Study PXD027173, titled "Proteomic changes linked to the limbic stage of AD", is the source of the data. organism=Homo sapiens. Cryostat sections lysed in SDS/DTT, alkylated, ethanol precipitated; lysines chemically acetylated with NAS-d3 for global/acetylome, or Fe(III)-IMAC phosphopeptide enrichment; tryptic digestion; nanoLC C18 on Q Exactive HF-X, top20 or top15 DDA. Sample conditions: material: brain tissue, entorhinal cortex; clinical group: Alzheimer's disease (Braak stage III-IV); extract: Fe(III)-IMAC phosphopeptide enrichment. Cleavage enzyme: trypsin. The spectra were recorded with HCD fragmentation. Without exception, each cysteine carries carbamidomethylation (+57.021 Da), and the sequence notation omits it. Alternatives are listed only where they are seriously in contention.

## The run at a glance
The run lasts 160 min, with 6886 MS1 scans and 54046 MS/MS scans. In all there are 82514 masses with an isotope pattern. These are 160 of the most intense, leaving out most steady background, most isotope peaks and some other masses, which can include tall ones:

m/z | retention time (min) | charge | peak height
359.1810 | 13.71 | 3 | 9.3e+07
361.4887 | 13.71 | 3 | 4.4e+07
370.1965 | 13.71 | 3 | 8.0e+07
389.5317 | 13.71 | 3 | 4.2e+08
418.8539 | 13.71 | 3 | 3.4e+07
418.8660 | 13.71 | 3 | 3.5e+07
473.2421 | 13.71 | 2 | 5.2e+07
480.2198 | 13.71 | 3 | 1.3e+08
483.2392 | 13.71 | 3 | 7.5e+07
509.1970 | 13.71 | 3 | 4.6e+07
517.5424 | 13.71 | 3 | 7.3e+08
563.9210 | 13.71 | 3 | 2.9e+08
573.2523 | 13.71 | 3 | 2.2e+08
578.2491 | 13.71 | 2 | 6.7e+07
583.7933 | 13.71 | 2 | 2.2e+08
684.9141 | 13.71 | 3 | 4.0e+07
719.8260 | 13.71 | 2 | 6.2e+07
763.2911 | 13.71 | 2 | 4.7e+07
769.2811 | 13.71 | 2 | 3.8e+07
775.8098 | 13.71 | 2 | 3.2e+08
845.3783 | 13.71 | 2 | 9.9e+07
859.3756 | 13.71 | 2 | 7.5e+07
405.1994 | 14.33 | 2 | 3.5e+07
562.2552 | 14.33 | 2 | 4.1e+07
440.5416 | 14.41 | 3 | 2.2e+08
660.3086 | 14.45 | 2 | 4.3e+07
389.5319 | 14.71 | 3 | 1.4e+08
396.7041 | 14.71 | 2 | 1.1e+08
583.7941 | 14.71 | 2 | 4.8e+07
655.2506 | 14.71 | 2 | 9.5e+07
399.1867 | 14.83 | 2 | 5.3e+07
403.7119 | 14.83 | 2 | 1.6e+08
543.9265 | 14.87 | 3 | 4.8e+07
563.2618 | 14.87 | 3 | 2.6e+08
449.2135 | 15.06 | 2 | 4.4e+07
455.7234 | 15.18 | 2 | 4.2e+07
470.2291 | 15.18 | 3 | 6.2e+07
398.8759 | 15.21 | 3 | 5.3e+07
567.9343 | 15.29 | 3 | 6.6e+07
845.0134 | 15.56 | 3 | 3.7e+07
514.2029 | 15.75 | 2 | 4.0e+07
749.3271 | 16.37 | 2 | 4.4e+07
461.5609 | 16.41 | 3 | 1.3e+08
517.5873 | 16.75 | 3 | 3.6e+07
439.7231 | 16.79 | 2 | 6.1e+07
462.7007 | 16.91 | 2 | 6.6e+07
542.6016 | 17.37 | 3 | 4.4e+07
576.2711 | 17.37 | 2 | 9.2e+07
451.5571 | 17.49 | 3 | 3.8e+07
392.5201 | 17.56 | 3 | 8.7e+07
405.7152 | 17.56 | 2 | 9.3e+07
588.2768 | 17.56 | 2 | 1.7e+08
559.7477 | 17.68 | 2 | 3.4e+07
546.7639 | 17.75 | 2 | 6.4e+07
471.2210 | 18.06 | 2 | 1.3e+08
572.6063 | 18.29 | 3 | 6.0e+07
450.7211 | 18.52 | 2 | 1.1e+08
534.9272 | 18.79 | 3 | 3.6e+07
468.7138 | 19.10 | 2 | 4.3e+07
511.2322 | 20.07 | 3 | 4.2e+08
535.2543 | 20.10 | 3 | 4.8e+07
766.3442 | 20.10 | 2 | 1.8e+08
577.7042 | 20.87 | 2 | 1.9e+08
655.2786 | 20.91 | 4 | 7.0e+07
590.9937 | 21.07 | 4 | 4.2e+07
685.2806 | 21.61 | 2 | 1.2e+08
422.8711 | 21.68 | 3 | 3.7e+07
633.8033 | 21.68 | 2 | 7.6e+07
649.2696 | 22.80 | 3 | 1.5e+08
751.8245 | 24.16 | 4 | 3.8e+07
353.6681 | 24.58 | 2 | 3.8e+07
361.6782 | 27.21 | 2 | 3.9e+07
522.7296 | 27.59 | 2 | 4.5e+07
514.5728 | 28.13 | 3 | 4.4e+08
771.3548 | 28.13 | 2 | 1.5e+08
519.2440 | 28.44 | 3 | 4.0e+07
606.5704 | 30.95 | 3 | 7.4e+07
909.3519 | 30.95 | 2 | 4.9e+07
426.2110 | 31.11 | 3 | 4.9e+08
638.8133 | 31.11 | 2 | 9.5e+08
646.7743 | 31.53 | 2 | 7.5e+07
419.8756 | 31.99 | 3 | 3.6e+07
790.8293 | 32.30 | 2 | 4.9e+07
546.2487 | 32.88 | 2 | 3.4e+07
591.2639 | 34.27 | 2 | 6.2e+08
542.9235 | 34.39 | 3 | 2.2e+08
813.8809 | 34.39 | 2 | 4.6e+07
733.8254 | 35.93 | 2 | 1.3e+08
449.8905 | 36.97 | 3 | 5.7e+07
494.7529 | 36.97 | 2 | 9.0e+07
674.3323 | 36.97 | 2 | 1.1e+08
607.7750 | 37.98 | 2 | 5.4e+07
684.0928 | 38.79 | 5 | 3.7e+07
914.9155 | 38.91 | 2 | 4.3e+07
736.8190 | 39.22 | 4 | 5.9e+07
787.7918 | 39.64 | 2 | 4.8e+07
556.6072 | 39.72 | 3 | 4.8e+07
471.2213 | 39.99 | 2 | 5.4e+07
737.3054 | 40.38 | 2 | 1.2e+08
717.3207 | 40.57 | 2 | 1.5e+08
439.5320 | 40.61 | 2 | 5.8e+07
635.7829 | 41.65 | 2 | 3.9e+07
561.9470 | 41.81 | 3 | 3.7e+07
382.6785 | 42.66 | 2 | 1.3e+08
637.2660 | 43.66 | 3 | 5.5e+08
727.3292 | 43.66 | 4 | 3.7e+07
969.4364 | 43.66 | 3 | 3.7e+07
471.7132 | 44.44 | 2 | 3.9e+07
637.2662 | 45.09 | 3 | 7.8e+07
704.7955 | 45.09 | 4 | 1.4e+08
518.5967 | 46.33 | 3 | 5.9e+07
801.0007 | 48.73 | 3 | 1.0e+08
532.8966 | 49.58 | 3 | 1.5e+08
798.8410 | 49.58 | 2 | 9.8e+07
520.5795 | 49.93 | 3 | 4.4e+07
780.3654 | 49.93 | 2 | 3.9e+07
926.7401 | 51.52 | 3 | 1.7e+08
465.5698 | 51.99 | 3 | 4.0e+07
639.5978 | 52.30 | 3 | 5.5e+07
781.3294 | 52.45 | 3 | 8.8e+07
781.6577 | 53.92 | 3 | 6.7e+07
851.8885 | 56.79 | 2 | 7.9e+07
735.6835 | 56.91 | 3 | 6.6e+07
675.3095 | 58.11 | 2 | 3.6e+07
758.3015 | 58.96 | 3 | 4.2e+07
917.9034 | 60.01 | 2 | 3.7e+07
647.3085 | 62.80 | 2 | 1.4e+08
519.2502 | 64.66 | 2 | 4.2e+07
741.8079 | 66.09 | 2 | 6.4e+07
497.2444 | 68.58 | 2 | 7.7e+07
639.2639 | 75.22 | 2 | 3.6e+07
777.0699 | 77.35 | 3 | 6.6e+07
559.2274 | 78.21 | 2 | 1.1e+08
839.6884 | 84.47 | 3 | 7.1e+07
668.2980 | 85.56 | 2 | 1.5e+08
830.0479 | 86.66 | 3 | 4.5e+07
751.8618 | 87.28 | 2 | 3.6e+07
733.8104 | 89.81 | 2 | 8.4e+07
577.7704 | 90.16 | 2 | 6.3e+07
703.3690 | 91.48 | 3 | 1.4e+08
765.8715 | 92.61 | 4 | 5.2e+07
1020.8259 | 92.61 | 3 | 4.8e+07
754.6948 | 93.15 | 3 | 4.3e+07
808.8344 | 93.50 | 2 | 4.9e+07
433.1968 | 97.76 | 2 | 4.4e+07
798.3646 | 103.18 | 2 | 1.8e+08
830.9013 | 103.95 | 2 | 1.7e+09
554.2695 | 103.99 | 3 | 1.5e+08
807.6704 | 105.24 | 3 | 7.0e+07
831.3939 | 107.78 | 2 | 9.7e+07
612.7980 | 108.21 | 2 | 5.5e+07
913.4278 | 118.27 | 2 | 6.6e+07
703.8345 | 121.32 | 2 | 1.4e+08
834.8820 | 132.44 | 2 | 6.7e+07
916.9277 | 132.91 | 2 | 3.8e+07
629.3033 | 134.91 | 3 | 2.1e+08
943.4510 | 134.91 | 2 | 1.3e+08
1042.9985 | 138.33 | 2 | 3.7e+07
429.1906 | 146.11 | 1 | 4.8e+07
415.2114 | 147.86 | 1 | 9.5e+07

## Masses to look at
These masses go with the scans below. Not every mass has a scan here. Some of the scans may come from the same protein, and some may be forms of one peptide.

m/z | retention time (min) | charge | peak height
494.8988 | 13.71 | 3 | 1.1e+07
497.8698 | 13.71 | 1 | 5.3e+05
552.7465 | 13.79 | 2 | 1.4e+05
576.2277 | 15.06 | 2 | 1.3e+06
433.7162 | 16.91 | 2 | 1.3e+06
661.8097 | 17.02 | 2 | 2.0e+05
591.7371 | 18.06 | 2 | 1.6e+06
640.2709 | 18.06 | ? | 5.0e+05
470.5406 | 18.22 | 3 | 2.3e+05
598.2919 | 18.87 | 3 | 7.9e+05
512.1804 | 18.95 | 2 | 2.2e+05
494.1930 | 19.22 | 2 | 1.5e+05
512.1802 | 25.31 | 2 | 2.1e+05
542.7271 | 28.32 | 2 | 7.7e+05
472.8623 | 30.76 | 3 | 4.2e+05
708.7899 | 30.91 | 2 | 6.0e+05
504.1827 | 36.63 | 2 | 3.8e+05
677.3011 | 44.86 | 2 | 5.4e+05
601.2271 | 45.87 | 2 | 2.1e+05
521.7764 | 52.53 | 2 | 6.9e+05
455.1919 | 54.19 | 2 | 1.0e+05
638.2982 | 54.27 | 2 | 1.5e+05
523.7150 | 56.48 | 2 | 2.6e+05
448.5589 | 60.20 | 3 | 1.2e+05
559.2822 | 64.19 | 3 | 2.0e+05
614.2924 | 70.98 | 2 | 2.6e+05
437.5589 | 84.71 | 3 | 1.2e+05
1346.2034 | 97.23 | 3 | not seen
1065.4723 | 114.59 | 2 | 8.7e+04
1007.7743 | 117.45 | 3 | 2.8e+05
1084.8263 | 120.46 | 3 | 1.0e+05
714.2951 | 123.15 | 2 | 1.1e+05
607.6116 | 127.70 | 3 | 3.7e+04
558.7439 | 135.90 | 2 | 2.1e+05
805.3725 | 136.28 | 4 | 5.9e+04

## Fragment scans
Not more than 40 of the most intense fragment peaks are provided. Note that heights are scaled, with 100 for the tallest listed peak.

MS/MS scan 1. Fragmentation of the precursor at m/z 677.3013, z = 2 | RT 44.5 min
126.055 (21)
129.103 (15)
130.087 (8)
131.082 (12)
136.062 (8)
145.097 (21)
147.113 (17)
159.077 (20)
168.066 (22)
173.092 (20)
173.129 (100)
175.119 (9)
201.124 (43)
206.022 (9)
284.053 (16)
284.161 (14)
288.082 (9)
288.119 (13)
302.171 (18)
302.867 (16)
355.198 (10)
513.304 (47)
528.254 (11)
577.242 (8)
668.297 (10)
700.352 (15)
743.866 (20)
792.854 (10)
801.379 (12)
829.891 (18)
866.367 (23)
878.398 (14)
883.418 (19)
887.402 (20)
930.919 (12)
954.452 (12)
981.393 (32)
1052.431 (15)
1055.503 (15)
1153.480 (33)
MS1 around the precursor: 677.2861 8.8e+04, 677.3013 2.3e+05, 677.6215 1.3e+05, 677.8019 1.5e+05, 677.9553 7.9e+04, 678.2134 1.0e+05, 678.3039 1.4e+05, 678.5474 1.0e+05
Match: SITADGES(+79.97)PPATK
Estimated confidence: firm, 99%
Protein: Voltage-dependent L-type calcium channel subunit alpha-1C (CACNA1C, Q13936)
Assigned peaks: y_1-H2O 129.103, y_1-NH3 130.087, int TA-CO 145.097, y_1 147.113, int TA 173.092, a_2 173.129, b_2 201.124, b_3-H2O 284.161, int TAD 288.119, b_3 302.171, b_4-H2O 355.198, y_5 513.304, y_11-H3PO4++ 528.254, y_11++ 577.242, precursor-H2O++ 668.297, y_8 866.367, y_9-H3PO4 883.418, y_10-H3PO4 954.452, y_9 981.393, y_10 1052.431, y_11-H3PO4 1055.503, y_11 1153.480

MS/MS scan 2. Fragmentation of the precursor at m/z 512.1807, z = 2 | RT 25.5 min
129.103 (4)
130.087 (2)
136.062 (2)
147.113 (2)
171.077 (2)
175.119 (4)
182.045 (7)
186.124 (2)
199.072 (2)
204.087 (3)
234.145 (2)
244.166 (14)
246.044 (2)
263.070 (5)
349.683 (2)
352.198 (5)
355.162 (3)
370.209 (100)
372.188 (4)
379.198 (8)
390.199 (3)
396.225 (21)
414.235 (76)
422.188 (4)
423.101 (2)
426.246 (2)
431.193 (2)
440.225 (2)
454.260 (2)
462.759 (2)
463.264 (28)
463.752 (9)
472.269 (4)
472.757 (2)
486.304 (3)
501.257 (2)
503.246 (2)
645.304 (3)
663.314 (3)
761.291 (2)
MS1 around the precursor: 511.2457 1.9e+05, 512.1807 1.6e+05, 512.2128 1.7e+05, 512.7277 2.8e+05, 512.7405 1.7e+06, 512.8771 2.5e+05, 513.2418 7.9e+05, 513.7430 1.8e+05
Match: DM(+15.99)CLS(+79.97)SSK
Estimated confidence: tentative, 55%
Close rivals: DM(+15.99)CLSS(+79.97)SK - speculative, 30%
Protein: Synaptic vesicle glycoprotein 2B (SV2B, Q7L1I2)
Assigned peaks (top candidate): y_1-H2O 129.103, y_1-NH3 130.087, y_1 147.113, b_2-CH4SO 199.072, y_2 234.145, b_2 263.070, y_4-H3PO4 390.199, b_3 423.101, y_6-H3PO4 663.314, y_6 761.291

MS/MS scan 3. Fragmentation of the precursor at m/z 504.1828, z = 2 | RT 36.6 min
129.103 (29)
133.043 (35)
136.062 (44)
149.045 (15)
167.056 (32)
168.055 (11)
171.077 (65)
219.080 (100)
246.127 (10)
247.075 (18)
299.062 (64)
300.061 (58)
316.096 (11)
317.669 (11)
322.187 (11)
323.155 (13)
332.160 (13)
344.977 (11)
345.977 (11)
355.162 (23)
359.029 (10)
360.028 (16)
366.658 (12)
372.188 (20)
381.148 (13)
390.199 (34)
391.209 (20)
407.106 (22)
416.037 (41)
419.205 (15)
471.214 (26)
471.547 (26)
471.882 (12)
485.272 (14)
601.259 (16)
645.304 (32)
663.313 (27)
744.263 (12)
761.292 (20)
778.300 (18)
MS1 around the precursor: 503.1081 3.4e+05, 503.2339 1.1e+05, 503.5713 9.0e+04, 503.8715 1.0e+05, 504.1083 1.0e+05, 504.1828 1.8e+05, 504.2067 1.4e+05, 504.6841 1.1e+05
Match: DMCLSSS(+79.97)K
Estimated confidence: tentative, 45%
Close rivals: DMCLSS(+79.97)SK - speculative, 30%; DMCLS(+79.97)SSK - speculative, 15%
Protein: Synaptic vesicle glycoprotein 2B (SV2B, Q7L1I2)
Assigned peaks (top candidate): y_1-H2O 129.103, imm(C(cam)) 133.043, a_2 219.080, b_2 247.075, y_6-H3PO4++ 332.160, y_6++ 381.148, y_4-H3PO4 390.199, b_3 407.106, y_5 601.259, y_6-H3PO4 663.313, y_6-NH3 744.263, y_6 761.292

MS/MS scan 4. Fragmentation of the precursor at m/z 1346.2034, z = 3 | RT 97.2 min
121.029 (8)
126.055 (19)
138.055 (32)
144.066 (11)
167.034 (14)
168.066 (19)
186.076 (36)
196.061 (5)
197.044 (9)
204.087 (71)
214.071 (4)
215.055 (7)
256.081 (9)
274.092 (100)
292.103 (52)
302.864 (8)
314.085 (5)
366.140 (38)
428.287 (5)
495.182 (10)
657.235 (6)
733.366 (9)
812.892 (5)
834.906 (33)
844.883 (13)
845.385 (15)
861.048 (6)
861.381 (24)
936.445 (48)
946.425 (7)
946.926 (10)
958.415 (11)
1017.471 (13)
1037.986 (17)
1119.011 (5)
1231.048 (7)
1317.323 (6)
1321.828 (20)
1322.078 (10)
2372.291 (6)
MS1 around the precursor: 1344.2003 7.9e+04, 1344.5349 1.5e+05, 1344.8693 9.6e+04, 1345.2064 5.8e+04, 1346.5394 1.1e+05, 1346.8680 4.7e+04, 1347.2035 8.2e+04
Match: no peptide assigned

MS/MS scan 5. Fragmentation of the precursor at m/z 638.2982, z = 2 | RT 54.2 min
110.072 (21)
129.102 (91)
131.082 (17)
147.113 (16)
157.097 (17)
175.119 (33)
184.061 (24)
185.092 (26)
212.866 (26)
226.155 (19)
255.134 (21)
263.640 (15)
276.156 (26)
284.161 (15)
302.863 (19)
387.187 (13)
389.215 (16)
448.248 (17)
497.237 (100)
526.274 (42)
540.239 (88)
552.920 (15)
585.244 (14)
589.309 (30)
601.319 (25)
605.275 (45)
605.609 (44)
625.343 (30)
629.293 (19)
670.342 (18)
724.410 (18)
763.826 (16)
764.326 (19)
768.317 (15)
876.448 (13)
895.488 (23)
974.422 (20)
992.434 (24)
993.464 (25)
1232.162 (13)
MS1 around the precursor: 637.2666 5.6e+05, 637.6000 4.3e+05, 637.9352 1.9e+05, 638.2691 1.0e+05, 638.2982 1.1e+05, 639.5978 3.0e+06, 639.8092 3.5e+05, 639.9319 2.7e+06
Match: unknown

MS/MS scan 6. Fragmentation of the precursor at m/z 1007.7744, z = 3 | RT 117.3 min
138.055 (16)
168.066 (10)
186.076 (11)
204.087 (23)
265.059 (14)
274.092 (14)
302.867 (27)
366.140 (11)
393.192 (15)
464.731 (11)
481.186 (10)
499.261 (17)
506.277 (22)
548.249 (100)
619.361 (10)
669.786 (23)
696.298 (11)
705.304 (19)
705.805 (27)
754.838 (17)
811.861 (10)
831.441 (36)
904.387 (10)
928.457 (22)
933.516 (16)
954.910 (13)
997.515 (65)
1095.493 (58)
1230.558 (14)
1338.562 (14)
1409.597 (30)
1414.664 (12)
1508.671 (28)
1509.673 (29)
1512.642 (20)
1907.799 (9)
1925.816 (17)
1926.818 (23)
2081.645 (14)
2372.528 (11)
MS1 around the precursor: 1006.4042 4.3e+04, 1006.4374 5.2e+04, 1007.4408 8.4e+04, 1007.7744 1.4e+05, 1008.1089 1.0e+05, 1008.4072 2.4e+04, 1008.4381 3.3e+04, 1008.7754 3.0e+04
Match: no confident match

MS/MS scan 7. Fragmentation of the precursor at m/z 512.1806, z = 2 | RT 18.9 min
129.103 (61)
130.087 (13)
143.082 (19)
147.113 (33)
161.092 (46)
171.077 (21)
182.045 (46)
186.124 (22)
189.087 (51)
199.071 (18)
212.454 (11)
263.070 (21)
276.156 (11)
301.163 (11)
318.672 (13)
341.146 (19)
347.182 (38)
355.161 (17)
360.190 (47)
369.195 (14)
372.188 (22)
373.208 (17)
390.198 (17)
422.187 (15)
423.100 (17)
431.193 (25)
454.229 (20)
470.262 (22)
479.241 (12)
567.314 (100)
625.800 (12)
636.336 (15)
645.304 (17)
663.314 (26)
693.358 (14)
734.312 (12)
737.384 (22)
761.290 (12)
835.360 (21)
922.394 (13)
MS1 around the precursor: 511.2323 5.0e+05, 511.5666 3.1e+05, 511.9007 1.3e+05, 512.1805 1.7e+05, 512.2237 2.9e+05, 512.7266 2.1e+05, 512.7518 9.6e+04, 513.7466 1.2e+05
Match: DM(+15.99)CLS(+79.97)SSK
Estimated confidence: tentative, 55%
Close rivals: DM(+15.99)CLSS(+79.97)SK - speculative, 20%; DM(+15.99)CLSSS(+79.97)K - speculative, 10%
Protein: Synaptic vesicle glycoprotein 2B (SV2B, Q7L1I2)
Assigned peaks (top candidate): y_1-H2O 129.103, y_1-NH3 130.087, y_1 147.113, b_2-CH4SO 199.071, b_2 263.070, y_4-H3PO4 390.198, b_3 423.100, y_6-H3PO4 663.314, y_6 761.290

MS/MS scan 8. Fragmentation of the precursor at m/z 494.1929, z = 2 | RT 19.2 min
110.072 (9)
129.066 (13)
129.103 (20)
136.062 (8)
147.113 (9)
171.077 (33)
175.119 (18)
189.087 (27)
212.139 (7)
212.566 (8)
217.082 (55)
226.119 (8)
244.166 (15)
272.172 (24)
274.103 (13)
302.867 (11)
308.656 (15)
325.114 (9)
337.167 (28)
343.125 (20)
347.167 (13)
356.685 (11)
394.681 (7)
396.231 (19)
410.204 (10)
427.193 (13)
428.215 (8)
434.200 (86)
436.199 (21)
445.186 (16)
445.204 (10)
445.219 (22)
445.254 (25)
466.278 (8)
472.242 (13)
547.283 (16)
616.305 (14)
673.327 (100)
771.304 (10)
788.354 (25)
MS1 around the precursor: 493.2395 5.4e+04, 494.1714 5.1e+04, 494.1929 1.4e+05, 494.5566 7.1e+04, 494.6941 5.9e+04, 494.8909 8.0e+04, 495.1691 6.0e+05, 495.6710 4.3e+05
Match: TDGS(+79.97)ISGDR
Estimated confidence: firm, 99%
Protein: RNA-binding protein FXR2 (FXR2, P51116)
Assigned peaks: y_1 175.119, a_2 189.087, b_2 217.082, b_3 274.103, y_6-H3PO4++ 308.656, y_7-H3PO4++ 337.167, b_4-H3PO4 343.125, y_3 347.167, y_8-H3PO4++ 394.681, y_4 434.200, precursor-H3PO4++ 445.204, y_5 547.283, y_6-H3PO4 616.305, y_7-H3PO4 673.327, y_7 771.304, y_8-H3PO4 788.354

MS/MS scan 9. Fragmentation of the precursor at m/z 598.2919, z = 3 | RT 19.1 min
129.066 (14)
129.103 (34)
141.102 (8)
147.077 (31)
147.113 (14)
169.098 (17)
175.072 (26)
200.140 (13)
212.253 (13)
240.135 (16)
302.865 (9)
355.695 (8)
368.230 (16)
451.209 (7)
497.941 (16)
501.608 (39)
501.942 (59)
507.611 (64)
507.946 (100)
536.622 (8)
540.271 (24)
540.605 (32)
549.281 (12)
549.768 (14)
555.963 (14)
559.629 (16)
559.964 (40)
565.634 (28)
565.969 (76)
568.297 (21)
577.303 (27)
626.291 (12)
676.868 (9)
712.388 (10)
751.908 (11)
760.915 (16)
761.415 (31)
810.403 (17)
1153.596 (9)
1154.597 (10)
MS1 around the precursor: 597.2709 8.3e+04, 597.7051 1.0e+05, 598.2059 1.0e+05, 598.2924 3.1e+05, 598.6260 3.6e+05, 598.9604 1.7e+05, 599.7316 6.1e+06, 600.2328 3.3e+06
Match: SSPAAKPGST(+79.97)PSRPSSAK
Estimated confidence: speculative, 30%
Close rivals: SSPAAKPGSTPSRPSS(+79.97)AK - speculative, 20%; SSPAAKPGSTPS(+79.97)RPSSAK - speculative, 20%; SSPAAKPGSTPSRPS(+79.97)SAK - speculative, 10%
Protein: Microtubule-associated protein RP/EB family member 2 (MAPRE2, Q15555), if the peptide is right
Assigned peaks (top candidate): y_1-H2O 129.103, a_2 147.077, y_1 147.113, b_2 175.072, y_2-H2O 200.140, y_16+++ 540.271, y_16+++ isotope 540.605, precursor-H3PO4+++ 565.634, y_12-H3PO4++ 577.303, y_12++ 626.291, y_14-H3PO4++ 676.868, y_15-H3PO4++ 712.388, y_16-H3PO4++ 760.915, y_12-H3PO4 1153.596, y_12-H3PO4 isotope 1154.597

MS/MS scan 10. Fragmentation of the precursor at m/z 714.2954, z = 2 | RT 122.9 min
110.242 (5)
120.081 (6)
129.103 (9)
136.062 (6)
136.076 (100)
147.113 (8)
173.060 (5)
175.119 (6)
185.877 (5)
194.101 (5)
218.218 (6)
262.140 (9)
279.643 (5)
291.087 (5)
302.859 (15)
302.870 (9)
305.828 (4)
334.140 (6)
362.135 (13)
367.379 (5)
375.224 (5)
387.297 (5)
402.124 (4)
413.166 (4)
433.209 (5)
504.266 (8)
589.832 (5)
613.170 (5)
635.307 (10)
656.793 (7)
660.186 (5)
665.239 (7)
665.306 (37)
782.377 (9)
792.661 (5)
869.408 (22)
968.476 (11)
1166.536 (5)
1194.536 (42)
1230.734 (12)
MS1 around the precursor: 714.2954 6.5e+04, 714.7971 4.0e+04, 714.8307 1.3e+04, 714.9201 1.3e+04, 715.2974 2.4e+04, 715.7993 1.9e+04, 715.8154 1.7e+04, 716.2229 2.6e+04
Match: YS(+79.97)EVSFMELDK
Estimated confidence: firm, 99%
Protein: Nuclear receptor-binding protein 2 (NRBP2, Q9NSY0)
Assigned peaks: imm(F) 120.081, y_1-H2O 129.103, imm(Y) 136.076, y_1 147.113, y_2 262.140, b_3-H3PO4 362.135, y_3 375.224, y_4 504.266, y_5 635.307, precursor-H3PO4++ 665.306, y_6 782.377, y_7 869.408, y_8 968.476, y_10-H3PO4 1166.536

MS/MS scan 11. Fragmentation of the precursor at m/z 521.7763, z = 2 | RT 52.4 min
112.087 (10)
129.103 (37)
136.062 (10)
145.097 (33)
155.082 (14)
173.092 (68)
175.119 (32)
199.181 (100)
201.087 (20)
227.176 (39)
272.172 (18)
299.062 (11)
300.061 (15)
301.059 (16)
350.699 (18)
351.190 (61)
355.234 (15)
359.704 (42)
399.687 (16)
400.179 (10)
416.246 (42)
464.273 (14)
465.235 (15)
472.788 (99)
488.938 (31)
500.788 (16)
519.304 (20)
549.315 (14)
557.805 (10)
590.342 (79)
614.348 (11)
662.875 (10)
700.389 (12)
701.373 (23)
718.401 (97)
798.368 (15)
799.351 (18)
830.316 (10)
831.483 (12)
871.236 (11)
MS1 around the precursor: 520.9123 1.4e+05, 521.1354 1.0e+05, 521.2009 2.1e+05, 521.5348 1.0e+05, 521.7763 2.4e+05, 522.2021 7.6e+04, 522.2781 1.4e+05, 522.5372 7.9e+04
Match: LLQAS(+79.97)FKR
Estimated confidence: firm, 99%
Protein: Microtubule-associated protein RP/EB family member 2 (MAPRE2, Q15555)
Assigned peaks: imm(R-NH3) 112.087, y_1 175.119, a_2 199.181, b_2 227.176, b_3 355.234, y_6-H3PO4++ 359.704, y_6-H2O++ 399.687, y_6-NH3++ 400.179, y_7-H3PO4++ 416.246, y_7++ 465.235, precursor-H3PO4++ 472.788, y_4-H3PO4 519.304, y_5-H3PO4 590.342, y_6-H3PO4 718.401, y_6-H2O 798.368, y_6-NH3 799.351, y_7-H3PO4 831.483

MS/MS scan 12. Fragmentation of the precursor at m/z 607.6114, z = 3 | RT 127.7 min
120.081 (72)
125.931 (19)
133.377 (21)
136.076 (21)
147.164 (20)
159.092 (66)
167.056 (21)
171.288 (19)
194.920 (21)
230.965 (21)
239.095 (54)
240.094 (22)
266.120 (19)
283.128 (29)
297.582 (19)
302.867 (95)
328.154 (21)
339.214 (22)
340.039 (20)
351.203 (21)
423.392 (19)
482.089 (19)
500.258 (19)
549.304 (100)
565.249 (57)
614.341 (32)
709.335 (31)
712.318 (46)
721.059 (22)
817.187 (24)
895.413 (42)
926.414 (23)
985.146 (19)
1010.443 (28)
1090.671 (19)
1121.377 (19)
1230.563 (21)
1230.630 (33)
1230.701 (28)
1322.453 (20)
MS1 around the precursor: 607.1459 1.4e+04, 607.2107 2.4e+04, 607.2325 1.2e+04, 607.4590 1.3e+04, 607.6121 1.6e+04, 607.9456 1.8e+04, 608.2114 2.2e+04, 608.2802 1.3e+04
Match: RS(+79.97)IQFVDWCPTGFK
Estimated confidence: firm, 99%
Protein: Tubulin alpha-1B chain (TUBA1B, P68363) (or a close relative)
Assigned peaks: imm(F) 120.081, imm(W) 159.092, b_4++ 283.128, b_3-H3PO4 339.214, y_3 351.203, y_5 549.304, b_4 565.249, b_5-H3PO4 614.341, y_6 709.335, b_5 712.318, y_7 895.413, b_7 926.414, y_8 1010.443

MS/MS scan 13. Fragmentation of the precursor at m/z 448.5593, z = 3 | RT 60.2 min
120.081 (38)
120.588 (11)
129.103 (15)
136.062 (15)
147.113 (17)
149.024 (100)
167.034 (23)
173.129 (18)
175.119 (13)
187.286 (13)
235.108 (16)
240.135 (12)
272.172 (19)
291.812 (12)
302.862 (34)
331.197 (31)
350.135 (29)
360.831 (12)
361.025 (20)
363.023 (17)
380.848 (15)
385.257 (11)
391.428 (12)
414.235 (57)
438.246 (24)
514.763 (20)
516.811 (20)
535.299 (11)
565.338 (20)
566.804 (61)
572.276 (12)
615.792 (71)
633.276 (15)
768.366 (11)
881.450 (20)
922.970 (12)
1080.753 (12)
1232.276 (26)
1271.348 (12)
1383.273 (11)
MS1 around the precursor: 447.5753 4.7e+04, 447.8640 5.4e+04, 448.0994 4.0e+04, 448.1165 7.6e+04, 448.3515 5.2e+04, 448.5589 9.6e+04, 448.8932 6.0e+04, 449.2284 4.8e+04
Match: ISDFLQKT(+79.97)PSK
Estimated confidence: good, 95%
Protein: TBC1 domain family member 9B (TBC1D9B, Q66K14)
Assigned peaks: imm(F) 120.081, y_1-H2O 129.103, y_1 147.113, a_2 173.129, y_3 331.197, int SDF 350.135, y_4-H3PO4 414.235, y_8++ 514.763, y_10-H3PO4++ 566.804, y_9++ 572.276, y_10++ 615.792, y_6 768.366, y_7 881.450

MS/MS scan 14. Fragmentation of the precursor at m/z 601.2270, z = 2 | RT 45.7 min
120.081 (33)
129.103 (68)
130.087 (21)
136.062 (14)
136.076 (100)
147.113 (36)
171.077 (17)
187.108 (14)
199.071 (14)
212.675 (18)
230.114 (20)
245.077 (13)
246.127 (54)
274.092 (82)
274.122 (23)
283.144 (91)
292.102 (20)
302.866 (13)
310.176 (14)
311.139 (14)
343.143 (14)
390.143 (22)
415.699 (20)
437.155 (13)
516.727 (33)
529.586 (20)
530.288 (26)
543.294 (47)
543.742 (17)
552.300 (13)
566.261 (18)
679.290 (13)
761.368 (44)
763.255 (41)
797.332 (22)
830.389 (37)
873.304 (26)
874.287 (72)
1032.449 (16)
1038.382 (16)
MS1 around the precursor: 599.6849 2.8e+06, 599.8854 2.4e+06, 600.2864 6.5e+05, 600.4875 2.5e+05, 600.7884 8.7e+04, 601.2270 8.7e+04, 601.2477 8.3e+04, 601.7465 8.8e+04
Match: YFQDEEY(+79.97)K
Estimated confidence: firm, 99%
Protein: Synaptic vesicle glycoprotein 2B (SV2B, Q7L1I2)
Assigned peaks: imm(F) 120.081, y_1-H2O 129.103, y_1-NH3 130.087, imm(Y) 136.076, y_1 147.113, int DE 245.077, a_2 283.144, b_2 311.139, y_2 390.143, y_6-H2O++ 437.155, y_5 763.255, y_6-H2O 873.304, y_6-NH3 874.287, y_7 1038.382

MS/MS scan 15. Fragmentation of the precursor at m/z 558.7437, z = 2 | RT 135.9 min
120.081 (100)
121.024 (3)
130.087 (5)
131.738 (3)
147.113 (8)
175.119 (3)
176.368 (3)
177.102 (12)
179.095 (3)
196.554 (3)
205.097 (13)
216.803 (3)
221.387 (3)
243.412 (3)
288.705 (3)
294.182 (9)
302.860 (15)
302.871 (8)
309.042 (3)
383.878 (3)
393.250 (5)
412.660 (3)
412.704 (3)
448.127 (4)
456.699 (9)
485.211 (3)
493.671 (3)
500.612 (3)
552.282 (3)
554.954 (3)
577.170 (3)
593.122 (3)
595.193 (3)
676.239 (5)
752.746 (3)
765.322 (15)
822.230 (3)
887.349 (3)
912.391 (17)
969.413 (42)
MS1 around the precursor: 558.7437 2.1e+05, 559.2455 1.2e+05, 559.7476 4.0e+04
Match: FGFY(+79.97)EVFK
Estimated confidence: firm, 99%
Protein: Solute carrier family 25 member 3 (SLC25A3, Q00325)
Assigned peaks: imm(F) 120.081, y_1-NH3 130.087, y_1 147.113, a_2 177.102, b_2 205.097, y_2 294.182, y_3 393.250, int GFY(+79.97) 448.127, y_6++ 456.699, y_7++ 485.211, int GFY(+79.97)E 577.170, b_4 595.193, y_5 765.322, y_6 912.391, y_7 969.413

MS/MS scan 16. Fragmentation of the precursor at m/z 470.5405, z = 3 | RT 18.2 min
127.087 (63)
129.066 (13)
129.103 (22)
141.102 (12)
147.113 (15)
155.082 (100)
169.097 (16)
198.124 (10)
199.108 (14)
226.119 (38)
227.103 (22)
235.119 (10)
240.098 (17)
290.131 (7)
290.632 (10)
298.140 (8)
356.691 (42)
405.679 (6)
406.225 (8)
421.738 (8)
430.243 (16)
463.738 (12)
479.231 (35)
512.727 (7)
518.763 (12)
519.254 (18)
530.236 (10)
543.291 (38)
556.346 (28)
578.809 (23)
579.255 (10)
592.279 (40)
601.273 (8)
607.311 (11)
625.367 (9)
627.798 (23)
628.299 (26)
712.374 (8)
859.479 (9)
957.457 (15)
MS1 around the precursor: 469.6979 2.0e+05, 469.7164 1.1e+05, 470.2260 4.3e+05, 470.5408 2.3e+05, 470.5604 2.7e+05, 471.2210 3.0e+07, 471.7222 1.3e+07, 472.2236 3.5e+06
Match: EQQDVGS(+79.97)PDKAR
Estimated confidence: good, 90%
Protein: Serine/threonine-protein kinase WNK2 (WNK2, Q9Y3S1)
Assigned peaks: b_2-H2O 240.098, y_7-H3PO4++ 356.691, y_7++ 405.679, y_8-H3PO4++ 406.225, y_9-H3PO4++ 463.738, y_9++ 512.727, y_7-H3PO4 712.374

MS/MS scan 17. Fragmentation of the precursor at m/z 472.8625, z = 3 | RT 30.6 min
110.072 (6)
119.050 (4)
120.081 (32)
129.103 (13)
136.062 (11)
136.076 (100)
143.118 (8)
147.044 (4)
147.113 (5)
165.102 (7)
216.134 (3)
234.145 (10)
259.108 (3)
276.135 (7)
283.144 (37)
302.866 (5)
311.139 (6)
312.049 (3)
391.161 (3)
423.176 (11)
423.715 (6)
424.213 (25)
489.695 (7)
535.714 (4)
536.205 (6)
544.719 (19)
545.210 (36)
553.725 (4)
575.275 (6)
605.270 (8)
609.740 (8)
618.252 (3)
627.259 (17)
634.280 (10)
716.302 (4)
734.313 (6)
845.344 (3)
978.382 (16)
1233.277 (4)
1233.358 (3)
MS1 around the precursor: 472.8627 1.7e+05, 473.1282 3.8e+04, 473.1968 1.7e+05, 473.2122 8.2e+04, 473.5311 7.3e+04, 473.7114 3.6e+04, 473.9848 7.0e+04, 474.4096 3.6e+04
Compared with scan 14, the neutral mass is about 215.13 Da heavier. Recurring here: scan 14's b_2 and y_1. Moved by the same mass: scan 14's y_2 to 605.270 (y_4 here), y_5 to 978.382 (y_7 here).
Match: YFQDEEY(+79.97)KSK
Estimated confidence: firm, 99%
Protein: Synaptic vesicle glycoprotein 2B (SV2B, Q7L1I2)
Assigned peaks: imm(F) 120.081, y_1-H2O 129.103, imm(Y) 136.076, y_1 147.113, y_2-H2O 216.134, y_2 234.145, int FQ 276.135, a_2 283.144, b_2 311.139, int FQD 391.161, y_6-H2O++ 423.176, y_7++ 489.695, y_8-H2O++ 544.719, y_8-NH3++ 545.210, y_8++ 553.725, y_4 605.270, y_9-H2O++ 618.252, y_9++ 627.259, y_5-H2O 716.302, y_5 734.313, y_6-H2O 845.344, y_7 978.382

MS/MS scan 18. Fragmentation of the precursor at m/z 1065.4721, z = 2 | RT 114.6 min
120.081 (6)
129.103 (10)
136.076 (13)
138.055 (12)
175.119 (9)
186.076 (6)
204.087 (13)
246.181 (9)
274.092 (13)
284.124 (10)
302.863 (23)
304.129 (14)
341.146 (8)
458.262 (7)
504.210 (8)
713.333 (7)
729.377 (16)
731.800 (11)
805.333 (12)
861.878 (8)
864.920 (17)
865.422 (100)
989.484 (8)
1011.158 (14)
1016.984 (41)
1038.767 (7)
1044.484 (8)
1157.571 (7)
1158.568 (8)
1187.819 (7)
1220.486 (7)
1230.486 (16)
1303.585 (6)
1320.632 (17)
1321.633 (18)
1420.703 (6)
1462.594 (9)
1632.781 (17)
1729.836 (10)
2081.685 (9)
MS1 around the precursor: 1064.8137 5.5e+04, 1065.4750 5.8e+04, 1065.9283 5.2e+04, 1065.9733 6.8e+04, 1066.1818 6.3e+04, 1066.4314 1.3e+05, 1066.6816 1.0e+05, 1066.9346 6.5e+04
Match: YS(+79.97)APPDVYLDEAPSSPDVK
Estimated confidence: good, 90%
Protein: Serine/threonine-protein kinase WNK2 (WNK2, Q9Y3S1)
Assigned peaks: y_1-H2O 129.103, imm(Y) 136.076, y_2 246.181, b_3-H3PO4 304.129, y_4 458.262, y_7 729.377, y_16++ 864.920, y_10 1044.484, y_11 1157.571, y_11 isotope 1158.568, b_12-H3PO4 1303.585, y_12 1320.632, y_12 isotope 1321.633

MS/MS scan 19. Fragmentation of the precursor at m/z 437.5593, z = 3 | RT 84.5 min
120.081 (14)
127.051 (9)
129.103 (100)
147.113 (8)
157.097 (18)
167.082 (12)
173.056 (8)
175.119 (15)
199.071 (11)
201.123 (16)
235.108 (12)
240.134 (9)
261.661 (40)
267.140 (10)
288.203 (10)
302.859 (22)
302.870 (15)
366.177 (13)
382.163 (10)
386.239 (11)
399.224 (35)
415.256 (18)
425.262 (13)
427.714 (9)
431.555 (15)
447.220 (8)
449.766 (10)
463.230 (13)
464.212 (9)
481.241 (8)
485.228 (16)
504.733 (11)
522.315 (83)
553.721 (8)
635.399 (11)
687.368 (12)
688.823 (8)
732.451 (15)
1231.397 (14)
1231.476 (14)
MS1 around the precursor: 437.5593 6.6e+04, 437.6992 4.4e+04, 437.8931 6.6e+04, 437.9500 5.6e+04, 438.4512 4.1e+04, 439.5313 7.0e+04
Match: QSVS(+79.97)PPIPHLR
Estimated confidence: firm, 99%
Protein: TBC1 domain family member 9B (TBC1D9B, Q66K14)
Assigned peaks: y_1 175.119, b_2-NH3 199.071, y_4++ 261.661, y_2 288.203, y_7++ 415.256, y_3 425.262, precursor-H2O+++ 431.555, y_8-H3PO4++ 449.766, b_5-H3PO4 481.241, y_4 522.315, y_5 635.399, y_6 732.451

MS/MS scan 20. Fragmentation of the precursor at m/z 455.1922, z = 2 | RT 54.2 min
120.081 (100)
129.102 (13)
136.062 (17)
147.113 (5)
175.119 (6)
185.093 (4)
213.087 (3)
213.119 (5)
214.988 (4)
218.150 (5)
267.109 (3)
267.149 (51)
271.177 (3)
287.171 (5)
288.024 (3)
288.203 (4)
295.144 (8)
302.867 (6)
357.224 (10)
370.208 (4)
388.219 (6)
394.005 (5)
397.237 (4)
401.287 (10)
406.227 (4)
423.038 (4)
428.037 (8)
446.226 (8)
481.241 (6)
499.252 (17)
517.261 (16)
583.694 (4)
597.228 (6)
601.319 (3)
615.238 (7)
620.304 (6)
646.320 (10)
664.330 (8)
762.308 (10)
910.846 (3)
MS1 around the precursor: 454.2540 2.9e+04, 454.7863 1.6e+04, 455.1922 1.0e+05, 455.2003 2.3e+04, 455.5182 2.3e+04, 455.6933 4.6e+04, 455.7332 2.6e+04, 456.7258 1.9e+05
Match: FFETS(+79.97)AK
Estimated confidence: good, 95%
Protein: Ras-related protein Rab-10 (RAB10, P61026) (or a close relative)
Assigned peaks: imm(F) 120.081, y_1-H2O 129.102, y_1 147.113, y_2 218.150, a_2 267.149, y_3-H3PO4 287.171, b_2 295.144, y_4-H3PO4 388.219, y_5-H3PO4 517.261, y_5-H2O 597.228, y_5 615.238, y_6-H3PO4 664.330, y_6 762.308

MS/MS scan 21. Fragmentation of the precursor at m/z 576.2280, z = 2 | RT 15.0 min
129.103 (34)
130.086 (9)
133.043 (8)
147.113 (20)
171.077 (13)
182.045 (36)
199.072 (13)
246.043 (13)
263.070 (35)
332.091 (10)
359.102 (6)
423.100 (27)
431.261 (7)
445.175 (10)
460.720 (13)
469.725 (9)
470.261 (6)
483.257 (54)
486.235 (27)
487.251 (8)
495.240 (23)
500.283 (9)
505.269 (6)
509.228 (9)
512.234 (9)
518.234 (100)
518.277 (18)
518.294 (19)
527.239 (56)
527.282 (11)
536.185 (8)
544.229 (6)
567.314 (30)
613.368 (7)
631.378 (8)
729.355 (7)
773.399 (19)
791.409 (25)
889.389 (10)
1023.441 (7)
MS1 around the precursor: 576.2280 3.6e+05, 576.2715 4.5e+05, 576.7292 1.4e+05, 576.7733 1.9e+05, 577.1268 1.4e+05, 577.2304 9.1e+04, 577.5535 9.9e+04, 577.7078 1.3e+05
Match: DM(+15.99)CLSS(+79.97)SKK
Estimated confidence: tentative, 55%
Close rivals: DM(+15.99)CLSSS(+79.97)KK - speculative, 30%; DM(+15.99)CLS(+79.97)SSKK - speculative, 10%
Protein: Synaptic vesicle glycoprotein 2B (SV2B, Q7L1I2)
Assigned peaks (top candidate): y_1-H2O 129.103, y_1-NH3 130.086, imm(C(cam)) 133.043, y_1 147.113, b_2-CH4SO 199.072, b_2 263.070, b_3-CH4SO 359.102, b_3 423.100, y_4-H3PO4 431.261, y_8-H3PO4++ 469.725, y_5-H3PO4 518.294, precursor-H3PO4++ 527.239, b_4 536.185, precursor-CH4SO++ 544.229, y_6-H3PO4 631.378, y_6 729.355, y_7-H3PO4 791.409, y_7 889.389

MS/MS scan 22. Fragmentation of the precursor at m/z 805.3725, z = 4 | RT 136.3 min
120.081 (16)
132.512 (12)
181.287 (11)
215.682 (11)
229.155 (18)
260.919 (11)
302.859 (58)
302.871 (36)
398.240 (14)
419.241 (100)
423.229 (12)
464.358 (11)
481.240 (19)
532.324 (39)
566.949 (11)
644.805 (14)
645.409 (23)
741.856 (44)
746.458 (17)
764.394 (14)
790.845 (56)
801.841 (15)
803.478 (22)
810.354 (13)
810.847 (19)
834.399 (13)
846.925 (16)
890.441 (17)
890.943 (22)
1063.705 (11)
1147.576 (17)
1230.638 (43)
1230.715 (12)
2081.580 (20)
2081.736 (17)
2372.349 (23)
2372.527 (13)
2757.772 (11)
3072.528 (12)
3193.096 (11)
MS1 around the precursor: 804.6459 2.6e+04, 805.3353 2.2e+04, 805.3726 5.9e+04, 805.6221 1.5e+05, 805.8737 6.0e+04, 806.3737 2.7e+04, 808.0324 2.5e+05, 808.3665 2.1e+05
Match: PGPTQT(+79.97)LSPNGENNNDIIQDNN(+0.98)GTIIPFR with an M+1 precursor
Estimated confidence: tentative, 55%
Close rivals: PGPTQT(+79.97)LSPN(+0.98)GENNNDIIQDNNGTIIPFR with an M+1 precursor - speculative, 15%; PGPTQT(+79.97)LSPNGENNNDIIQDN(+0.98)NGTIIPFR with an M+1 precursor - speculative, 10%
Protein: Microtubule-associated protein RP/EB family member 2 (MAPRE2, Q15555), if the peptide is right
Assigned peaks (top candidate): imm(F) 120.081, y_3 419.241, b_5 481.240, y_4 532.324, y_5 645.409, y_6 746.458, b_8-H3PO4 764.394, y_7 803.478, y_10 1147.576

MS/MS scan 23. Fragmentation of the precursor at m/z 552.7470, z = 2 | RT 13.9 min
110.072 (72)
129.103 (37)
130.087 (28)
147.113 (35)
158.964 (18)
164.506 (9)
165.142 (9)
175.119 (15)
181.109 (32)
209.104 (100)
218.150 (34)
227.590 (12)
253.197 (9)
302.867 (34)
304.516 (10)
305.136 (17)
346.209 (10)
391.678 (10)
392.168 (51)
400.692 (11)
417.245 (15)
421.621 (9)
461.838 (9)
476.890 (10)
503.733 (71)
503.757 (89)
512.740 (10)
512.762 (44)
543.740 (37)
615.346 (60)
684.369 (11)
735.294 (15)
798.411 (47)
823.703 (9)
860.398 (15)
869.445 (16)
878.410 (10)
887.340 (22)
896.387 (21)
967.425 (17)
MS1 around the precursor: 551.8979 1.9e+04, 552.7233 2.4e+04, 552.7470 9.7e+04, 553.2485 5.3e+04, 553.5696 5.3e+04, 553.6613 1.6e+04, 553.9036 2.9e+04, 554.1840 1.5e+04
Match: HANS(+79.97)PTAGAAK
Estimated confidence: firm, 99%
Protein: Microtubule-associated protein RP/EB family member 2 (MAPRE2, Q15555)
Assigned peaks: imm(H) 110.072, y_1-H2O 129.103, y_1-NH3 130.087, y_1 147.113, a_2 181.109, b_2 209.104, y_2 218.150, b_3-H2O 305.136, y_4 346.209, y_8++ 391.678, b_4-H3PO4 392.168, y_5 417.245, precursor-H3PO4++ 503.757, precursor-H2O++ 543.740, y_7 615.346, y_8-H3PO4 684.369, y_9-H3PO4 798.411, b_10-H3PO4 860.398, y_10-H3PO4 869.445, b_9 887.340, y_9 896.387, y_10 967.425

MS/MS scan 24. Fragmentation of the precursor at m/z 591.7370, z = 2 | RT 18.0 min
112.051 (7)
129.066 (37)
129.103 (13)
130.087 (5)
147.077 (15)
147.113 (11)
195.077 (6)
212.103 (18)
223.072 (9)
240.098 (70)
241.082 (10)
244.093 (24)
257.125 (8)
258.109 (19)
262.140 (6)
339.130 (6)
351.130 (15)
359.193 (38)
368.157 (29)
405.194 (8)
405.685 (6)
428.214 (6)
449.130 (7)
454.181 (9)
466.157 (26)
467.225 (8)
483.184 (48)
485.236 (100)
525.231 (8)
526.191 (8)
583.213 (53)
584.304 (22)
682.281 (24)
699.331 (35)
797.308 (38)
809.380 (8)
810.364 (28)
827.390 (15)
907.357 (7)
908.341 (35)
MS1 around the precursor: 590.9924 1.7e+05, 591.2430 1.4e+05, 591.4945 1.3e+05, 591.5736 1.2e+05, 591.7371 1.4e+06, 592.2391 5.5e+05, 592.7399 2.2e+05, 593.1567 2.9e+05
Match: EQQDVGS(+79.97)PDK
Estimated confidence: firm, 99%
Protein: Serine/threonine-protein kinase WNK2 (WNK2, Q9Y3S1)
Assigned peaks: y_1-H2O 129.103, y_1-NH3 130.087, y_1 147.113, b_2-H2O 240.098, b_2-NH3 241.082, int QD 244.093, int QQ 257.125, b_2 258.109, y_2 262.140, y_3 359.193, b_3-H2O 368.157, y_4-H3PO4 428.214, y_8-H2O++ 454.181, b_4-H2O 483.184, y_5-H3PO4 485.236, y_4 526.191, y_5 583.213, y_6-H3PO4 584.304, y_6 682.281, y_7-H3PO4 699.331, y_7 797.308, y_8-H3PO4 827.390, y_8-H2O 907.357, y_8-NH3 908.341

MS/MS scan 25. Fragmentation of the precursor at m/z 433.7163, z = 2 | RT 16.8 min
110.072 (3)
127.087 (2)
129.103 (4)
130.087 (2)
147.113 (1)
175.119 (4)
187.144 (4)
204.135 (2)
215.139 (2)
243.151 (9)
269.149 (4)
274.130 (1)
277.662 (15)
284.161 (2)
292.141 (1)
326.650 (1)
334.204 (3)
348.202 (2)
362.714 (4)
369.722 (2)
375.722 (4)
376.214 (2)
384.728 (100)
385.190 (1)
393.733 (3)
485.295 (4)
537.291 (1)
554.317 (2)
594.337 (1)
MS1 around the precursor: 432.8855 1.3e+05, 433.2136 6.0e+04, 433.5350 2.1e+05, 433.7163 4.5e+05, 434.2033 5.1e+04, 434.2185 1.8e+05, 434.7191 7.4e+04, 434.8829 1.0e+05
Match: TLS(+79.97)PGRR
Estimated confidence: firm, 99%
Protein: Serine/threonine-protein kinase PRP4 homolog (PRP4K, Q13523)
Assigned peaks: y_1 175.119, a_2 187.144, b_2 215.139, y_4++ 243.151, y_5-H3PO4++ 277.662, b_3-H3PO4 284.161, y_5++ 326.650, y_6-H3PO4++ 334.204, precursor-H3PO4++ 384.728, y_4 485.295, y_5-H3PO4 554.317, b_6-H3PO4 594.337

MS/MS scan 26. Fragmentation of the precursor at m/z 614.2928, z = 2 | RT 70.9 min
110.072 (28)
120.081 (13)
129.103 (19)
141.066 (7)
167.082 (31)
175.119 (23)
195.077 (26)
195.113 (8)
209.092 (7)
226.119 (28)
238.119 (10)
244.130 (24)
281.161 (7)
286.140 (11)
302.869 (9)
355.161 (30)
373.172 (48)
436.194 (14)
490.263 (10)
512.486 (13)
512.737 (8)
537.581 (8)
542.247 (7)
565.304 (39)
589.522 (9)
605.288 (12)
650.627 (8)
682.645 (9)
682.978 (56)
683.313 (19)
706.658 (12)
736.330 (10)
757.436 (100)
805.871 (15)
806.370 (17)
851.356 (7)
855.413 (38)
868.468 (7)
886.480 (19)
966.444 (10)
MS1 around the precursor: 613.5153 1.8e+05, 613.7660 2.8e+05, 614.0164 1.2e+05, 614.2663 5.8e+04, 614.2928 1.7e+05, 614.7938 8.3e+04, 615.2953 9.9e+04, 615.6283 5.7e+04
Match: DKEPGS(+79.97)FIVR
Estimated confidence: good, 90%
Protein: Tensin-3 (TNS3, Q68CZ2)
Assigned peaks: imm(F) 120.081, y_1 175.119, b_2-H2O 226.119, b_2 244.130, b_3-H2O 355.161, b_3 373.172, precursor-H3PO4++ 565.304, precursor-H2O++ 605.288, y_7-H3PO4 757.436, y_7 855.413, y_8-H3PO4 886.480, y_8-H2O 966.444

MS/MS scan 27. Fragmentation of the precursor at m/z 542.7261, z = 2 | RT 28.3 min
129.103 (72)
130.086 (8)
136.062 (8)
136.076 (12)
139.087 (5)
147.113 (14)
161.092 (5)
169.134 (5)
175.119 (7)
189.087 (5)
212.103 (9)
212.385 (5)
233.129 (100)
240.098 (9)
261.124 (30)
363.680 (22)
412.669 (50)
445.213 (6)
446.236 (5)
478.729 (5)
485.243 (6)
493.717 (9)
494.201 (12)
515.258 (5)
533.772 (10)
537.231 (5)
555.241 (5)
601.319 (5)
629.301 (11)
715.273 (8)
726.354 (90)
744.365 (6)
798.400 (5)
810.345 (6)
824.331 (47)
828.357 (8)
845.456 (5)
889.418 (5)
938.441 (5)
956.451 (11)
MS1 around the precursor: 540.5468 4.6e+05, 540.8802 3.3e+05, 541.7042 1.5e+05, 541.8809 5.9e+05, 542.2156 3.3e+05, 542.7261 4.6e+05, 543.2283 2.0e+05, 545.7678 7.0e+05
Match: PYPNS(+79.97)EAAR
Estimated confidence: firm, 99%
Protein: Cytochrome c1, heme protein, mitochondrial (CYC1, P08574)
Assigned peaks: imm(Y) 136.076, y_1 175.119, int PN 212.103, a_2 233.129, b_2 261.124, y_7-H3PO4++ 363.680, y_7++ 412.669, y_8-H3PO4++ 445.213, y_4 446.236, y_8++ 494.201, y_5-H3PO4 515.258, y_6-H3PO4 629.301, y_7-H3PO4 726.354, y_7 824.331, y_8-H3PO4 889.418

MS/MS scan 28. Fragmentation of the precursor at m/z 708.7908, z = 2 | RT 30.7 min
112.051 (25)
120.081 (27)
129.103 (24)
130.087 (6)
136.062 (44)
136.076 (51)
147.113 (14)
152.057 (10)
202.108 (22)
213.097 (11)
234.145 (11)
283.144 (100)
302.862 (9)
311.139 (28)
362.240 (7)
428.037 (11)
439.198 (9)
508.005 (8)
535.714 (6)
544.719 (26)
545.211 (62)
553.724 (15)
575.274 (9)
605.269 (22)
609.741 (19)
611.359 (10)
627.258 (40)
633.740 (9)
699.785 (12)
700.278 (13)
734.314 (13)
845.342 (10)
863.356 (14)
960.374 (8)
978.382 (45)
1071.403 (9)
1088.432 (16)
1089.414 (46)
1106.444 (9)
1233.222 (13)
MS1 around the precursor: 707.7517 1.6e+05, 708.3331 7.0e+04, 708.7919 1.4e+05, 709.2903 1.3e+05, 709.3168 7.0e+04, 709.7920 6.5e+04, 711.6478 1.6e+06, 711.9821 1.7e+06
Same neutral mass as scan 17, in a different charge state and at about the same time. Recurring here: that scan's b_2, y_1, y_2, y_4, y_5, y_7, y_8++ and y_9++.
Match: YFQDEEY(+79.97)KSK
Estimated confidence: firm, 99%
Protein: Synaptic vesicle glycoprotein 2B (SV2B, Q7L1I2)
Assigned peaks: imm(F) 120.081, y_1-H2O 129.103, y_1-NH3 130.087, imm(Y) 136.076, y_1 147.113, y_2 234.145, a_2 283.144, b_2 311.139, y_3 362.240, b_3 439.198, y_8-H2O++ 544.719, y_8-NH3++ 545.211, y_8++ 553.724, y_4 605.269, y_9++ 627.258, precursor-H2O++ 699.785, precursor-NH3++ 700.278, y_5 734.314, y_6-H2O 845.342, y_6 863.356, y_7-H2O 960.374, y_7 978.382, y_8-H2O 1088.432, y_8-NH3 1089.414, y_8 1106.444

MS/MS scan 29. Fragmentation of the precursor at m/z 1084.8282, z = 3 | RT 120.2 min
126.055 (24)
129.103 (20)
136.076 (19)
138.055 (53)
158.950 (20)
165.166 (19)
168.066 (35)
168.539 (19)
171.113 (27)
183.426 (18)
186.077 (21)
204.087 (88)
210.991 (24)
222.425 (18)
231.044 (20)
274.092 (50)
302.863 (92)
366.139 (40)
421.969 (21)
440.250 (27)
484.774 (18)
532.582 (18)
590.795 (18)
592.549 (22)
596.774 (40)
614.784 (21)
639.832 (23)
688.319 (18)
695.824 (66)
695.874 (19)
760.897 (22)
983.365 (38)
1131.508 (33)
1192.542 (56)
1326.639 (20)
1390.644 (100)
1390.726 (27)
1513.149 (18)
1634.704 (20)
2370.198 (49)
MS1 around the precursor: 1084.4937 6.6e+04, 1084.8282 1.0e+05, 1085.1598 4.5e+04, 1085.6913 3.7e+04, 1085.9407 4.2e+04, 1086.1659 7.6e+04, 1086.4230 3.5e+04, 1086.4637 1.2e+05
Match: KLES(+79.97)PPPSTNPFLEDEPTPEM(+15.99)EELATEK with an M+1 precursor
Estimated confidence: fair, 75%
Close rivals: KLESPPPS(+79.97)TNPFLEDEPTPEM(+15.99)EELATEK with an M+1 precursor - speculative, 10%
Protein: Vacuolar protein sorting-associated protein 53 homolog (VPS53, Q5VIR6)
Assigned peaks (top candidate): y_1-H2O 129.103, b_4-H3PO4 440.250, y_10++ 596.774, b_11++ 614.784, b_12++ 688.319, y_12++ 695.824, b_13-H3PO4++ 695.874, b_10 1131.508, y_10 1192.542, y_12-CH4SO 1326.639, y_12 1390.644, b_13-H3PO4 1390.726, y_14 1634.704

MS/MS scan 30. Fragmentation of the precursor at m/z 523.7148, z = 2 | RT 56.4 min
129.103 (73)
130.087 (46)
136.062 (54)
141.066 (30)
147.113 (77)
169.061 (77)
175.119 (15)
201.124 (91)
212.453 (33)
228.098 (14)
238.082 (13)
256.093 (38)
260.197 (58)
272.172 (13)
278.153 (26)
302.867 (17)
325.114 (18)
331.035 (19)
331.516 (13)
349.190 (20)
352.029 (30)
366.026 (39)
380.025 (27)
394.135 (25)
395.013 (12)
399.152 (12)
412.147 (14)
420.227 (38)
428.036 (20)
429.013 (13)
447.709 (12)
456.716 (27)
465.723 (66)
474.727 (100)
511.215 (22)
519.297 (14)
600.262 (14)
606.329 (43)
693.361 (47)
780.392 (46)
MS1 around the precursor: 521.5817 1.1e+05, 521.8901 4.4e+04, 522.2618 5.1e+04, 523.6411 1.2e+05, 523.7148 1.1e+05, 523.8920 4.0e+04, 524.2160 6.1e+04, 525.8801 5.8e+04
Match: (+42.01)-S(+79.97)GSSSVAAMK
Estimated confidence: firm, 98%
Protein: Guanine nucleotide-binding protein G(I)/G(S)/G(O) subunit gamma-5 (GNG5, P63218)
Assigned peaks: y_1-H2O 129.103, y_1-NH3 130.087, y_1 147.113, b_2-H3PO4 169.061, b_3-H3PO4 256.093, y_2 278.153, y_3 349.190, y_4 420.227, precursor-H3PO4++ 474.727, y_5 519.297, b_7-H3PO4 600.262, y_6 606.329, y_7 693.361, y_8 780.392

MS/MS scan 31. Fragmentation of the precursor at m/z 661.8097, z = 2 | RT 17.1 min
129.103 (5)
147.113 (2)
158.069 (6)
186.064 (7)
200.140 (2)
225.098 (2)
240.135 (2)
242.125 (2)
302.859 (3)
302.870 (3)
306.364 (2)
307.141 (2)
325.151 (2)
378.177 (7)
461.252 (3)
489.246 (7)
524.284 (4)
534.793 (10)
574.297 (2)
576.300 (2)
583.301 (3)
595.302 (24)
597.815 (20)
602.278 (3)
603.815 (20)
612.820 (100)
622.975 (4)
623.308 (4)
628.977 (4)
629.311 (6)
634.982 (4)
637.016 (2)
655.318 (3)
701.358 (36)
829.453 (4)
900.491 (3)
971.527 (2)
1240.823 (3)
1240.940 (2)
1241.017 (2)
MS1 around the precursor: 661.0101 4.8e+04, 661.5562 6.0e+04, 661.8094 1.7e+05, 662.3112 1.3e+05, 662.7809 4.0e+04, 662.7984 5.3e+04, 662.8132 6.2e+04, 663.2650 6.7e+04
Match: S(+79.97)SPAAKPGSTPSR
Estimated confidence: tentative, 60%
Close rivals: SS(+79.97)PAAKPGSTPSR - speculative, 30%
Protein: Microtubule-associated protein RP/EB family member 2 (MAPRE2, Q15555)
Assigned peaks (top candidate): int AK 200.140, int PAA 240.135, b_4-H3PO4 325.151, b_6-H3PO4 524.284, y_11++ 534.793, precursor-H3PO4++ 612.820, y_7 701.358, y_8 829.453, y_9 900.491, y_10 971.527

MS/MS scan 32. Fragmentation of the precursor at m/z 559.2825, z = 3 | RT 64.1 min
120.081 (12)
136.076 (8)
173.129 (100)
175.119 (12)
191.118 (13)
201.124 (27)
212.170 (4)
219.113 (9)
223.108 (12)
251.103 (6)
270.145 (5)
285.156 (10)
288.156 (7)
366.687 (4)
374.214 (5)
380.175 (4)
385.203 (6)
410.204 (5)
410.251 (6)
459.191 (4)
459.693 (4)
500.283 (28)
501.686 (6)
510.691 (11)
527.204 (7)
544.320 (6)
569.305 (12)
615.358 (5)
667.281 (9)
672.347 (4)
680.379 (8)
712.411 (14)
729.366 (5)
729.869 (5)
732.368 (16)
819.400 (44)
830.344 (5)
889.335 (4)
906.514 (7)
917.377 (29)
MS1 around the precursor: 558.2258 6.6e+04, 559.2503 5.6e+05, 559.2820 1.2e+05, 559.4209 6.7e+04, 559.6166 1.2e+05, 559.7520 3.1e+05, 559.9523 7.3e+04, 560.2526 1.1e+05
Match: AFVDRT(+79.97)PPPAAVAQR
Estimated confidence: firm, 99%
Protein: Tight junction-associated protein 1 (TJAP1, Q5JTD0)
Assigned peaks: imm(F) 120.081, y_1 175.119, a_2 191.118, b_2 219.113, y_3 374.214, b_7-H3PO4++ 385.203, y_5 544.320, y_6 615.358, b_6-H3PO4 672.347, y_13-H3PO4++ 680.379, y_7 712.411, y_13++ 729.366, y_13++ isotope 729.869, y_9 906.514

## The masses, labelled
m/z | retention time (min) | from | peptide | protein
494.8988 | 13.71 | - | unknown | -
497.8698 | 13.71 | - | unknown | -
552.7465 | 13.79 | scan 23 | HANS(+79.97)PTAGAAK | MAPRE2
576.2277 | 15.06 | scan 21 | DM(+15.99)CLSS(+79.97)SKK (site uncertain) | SV2B
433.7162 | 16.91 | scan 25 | TLS(+79.97)PGRR | PRP4K
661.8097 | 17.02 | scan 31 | S(+79.97)SPAAKPGSTPSR (site uncertain) | MAPRE2
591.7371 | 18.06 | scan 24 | EQQDVGS(+79.97)PDK | WNK2
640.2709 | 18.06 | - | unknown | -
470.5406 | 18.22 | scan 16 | EQQDVGS(+79.97)PDKAR | WNK2
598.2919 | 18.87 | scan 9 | SSPAAKPGST(+79.97)PSRPSSAK (only a guess) | MAPRE2, if the peptide is right
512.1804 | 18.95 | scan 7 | DM(+15.99)CLS(+79.97)SSK (site uncertain) | SV2B
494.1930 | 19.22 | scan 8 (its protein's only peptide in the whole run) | TDGS(+79.97)ISGDR | FXR2 (rests on one peptide)
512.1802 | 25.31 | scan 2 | DM(+15.99)CLS(+79.97)SSK (site uncertain) | SV2B
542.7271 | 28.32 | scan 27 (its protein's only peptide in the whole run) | PYPNS(+79.97)EAAR | CYC1 (rests on one peptide)
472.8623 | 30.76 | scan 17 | YFQDEEY(+79.97)KSK | SV2B
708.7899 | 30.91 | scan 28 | YFQDEEY(+79.97)KSK | SV2B
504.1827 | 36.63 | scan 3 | DMCLSSS(+79.97)K (site uncertain) | SV2B
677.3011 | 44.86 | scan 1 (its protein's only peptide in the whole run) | SITADGES(+79.97)PPATK | CACNA1C (rests on one peptide)
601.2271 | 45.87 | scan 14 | YFQDEEY(+79.97)K | SV2B
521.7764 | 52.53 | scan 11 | LLQAS(+79.97)FKR | MAPRE2
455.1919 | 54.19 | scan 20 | FFETS(+79.97)AK | RAB10 (or a close relative)
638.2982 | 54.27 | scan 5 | unknown | -
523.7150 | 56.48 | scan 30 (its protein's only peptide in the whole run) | (+42.01)-S(+79.97)GSSSVAAMK | GNG5 (rests on one peptide)
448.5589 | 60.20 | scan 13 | ISDFLQKT(+79.97)PSK | TBC1D9B
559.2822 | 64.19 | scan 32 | AFVDRT(+79.97)PPPAAVAQR | TJAP1
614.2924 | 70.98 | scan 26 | DKEPGS(+79.97)FIVR | TNS3
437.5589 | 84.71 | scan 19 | QSVS(+79.97)PPIPHLR | TBC1D9B
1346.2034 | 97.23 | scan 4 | unknown | -
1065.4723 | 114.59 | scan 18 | YS(+79.97)APPDVYLDEAPSSPDVK | WNK2
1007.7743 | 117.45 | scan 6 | unknown | -
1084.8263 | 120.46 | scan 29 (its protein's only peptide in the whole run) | KLES(+79.97)PPPSTNPFLEDEPTPEM(+15.99)EELATEK with an M+1 precursor (site uncertain) | VPS53 (rests on one peptide)
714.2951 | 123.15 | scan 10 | YS(+79.97)EVSFMELDK | NRBP2
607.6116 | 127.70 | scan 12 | RS(+79.97)IQFVDWCPTGFK | TUBA1B (or a close relative)
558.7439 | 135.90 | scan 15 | FGFY(+79.97)EVFK | SLC25A3
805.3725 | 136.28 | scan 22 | PGPTQT(+79.97)LSPNGENNNDIIQDNN(+0.98)GTIIPFR with an M+1 precursor (uncertain) | MAPRE2, if the peptide is right

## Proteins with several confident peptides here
- Scans 2, 3, 7, 14, 17, 21 and 28: 4 peptides of Synaptic vesicle glycoprotein 2B (SV2B, Q7L1I2). These scans cover residues 139-147 and 417-426 of its 683 residues.
- Scans 11, 23 and 31: 3 peptides of Microtubule-associated protein RP/EB family member 2 (MAPRE2, Q15555). These scans cover residues 120-127 and 197-220 of its 327 residues. Scans 9 and 22 may belong here too.
- Scans 13 and 19: 2 peptides of TBC1 domain family member 9B (TBC1D9B, Q66K14). These scans cover residues 390-400 and 738-748 of its 1250 residues.
- Scans 16, 18 and 24: 3 peptides of Serine/threonine-protein kinase WNK2 (WNK2, Q9Y3S1). These scans cover residues 554-565 and 1804-1822 of its 2297 residues.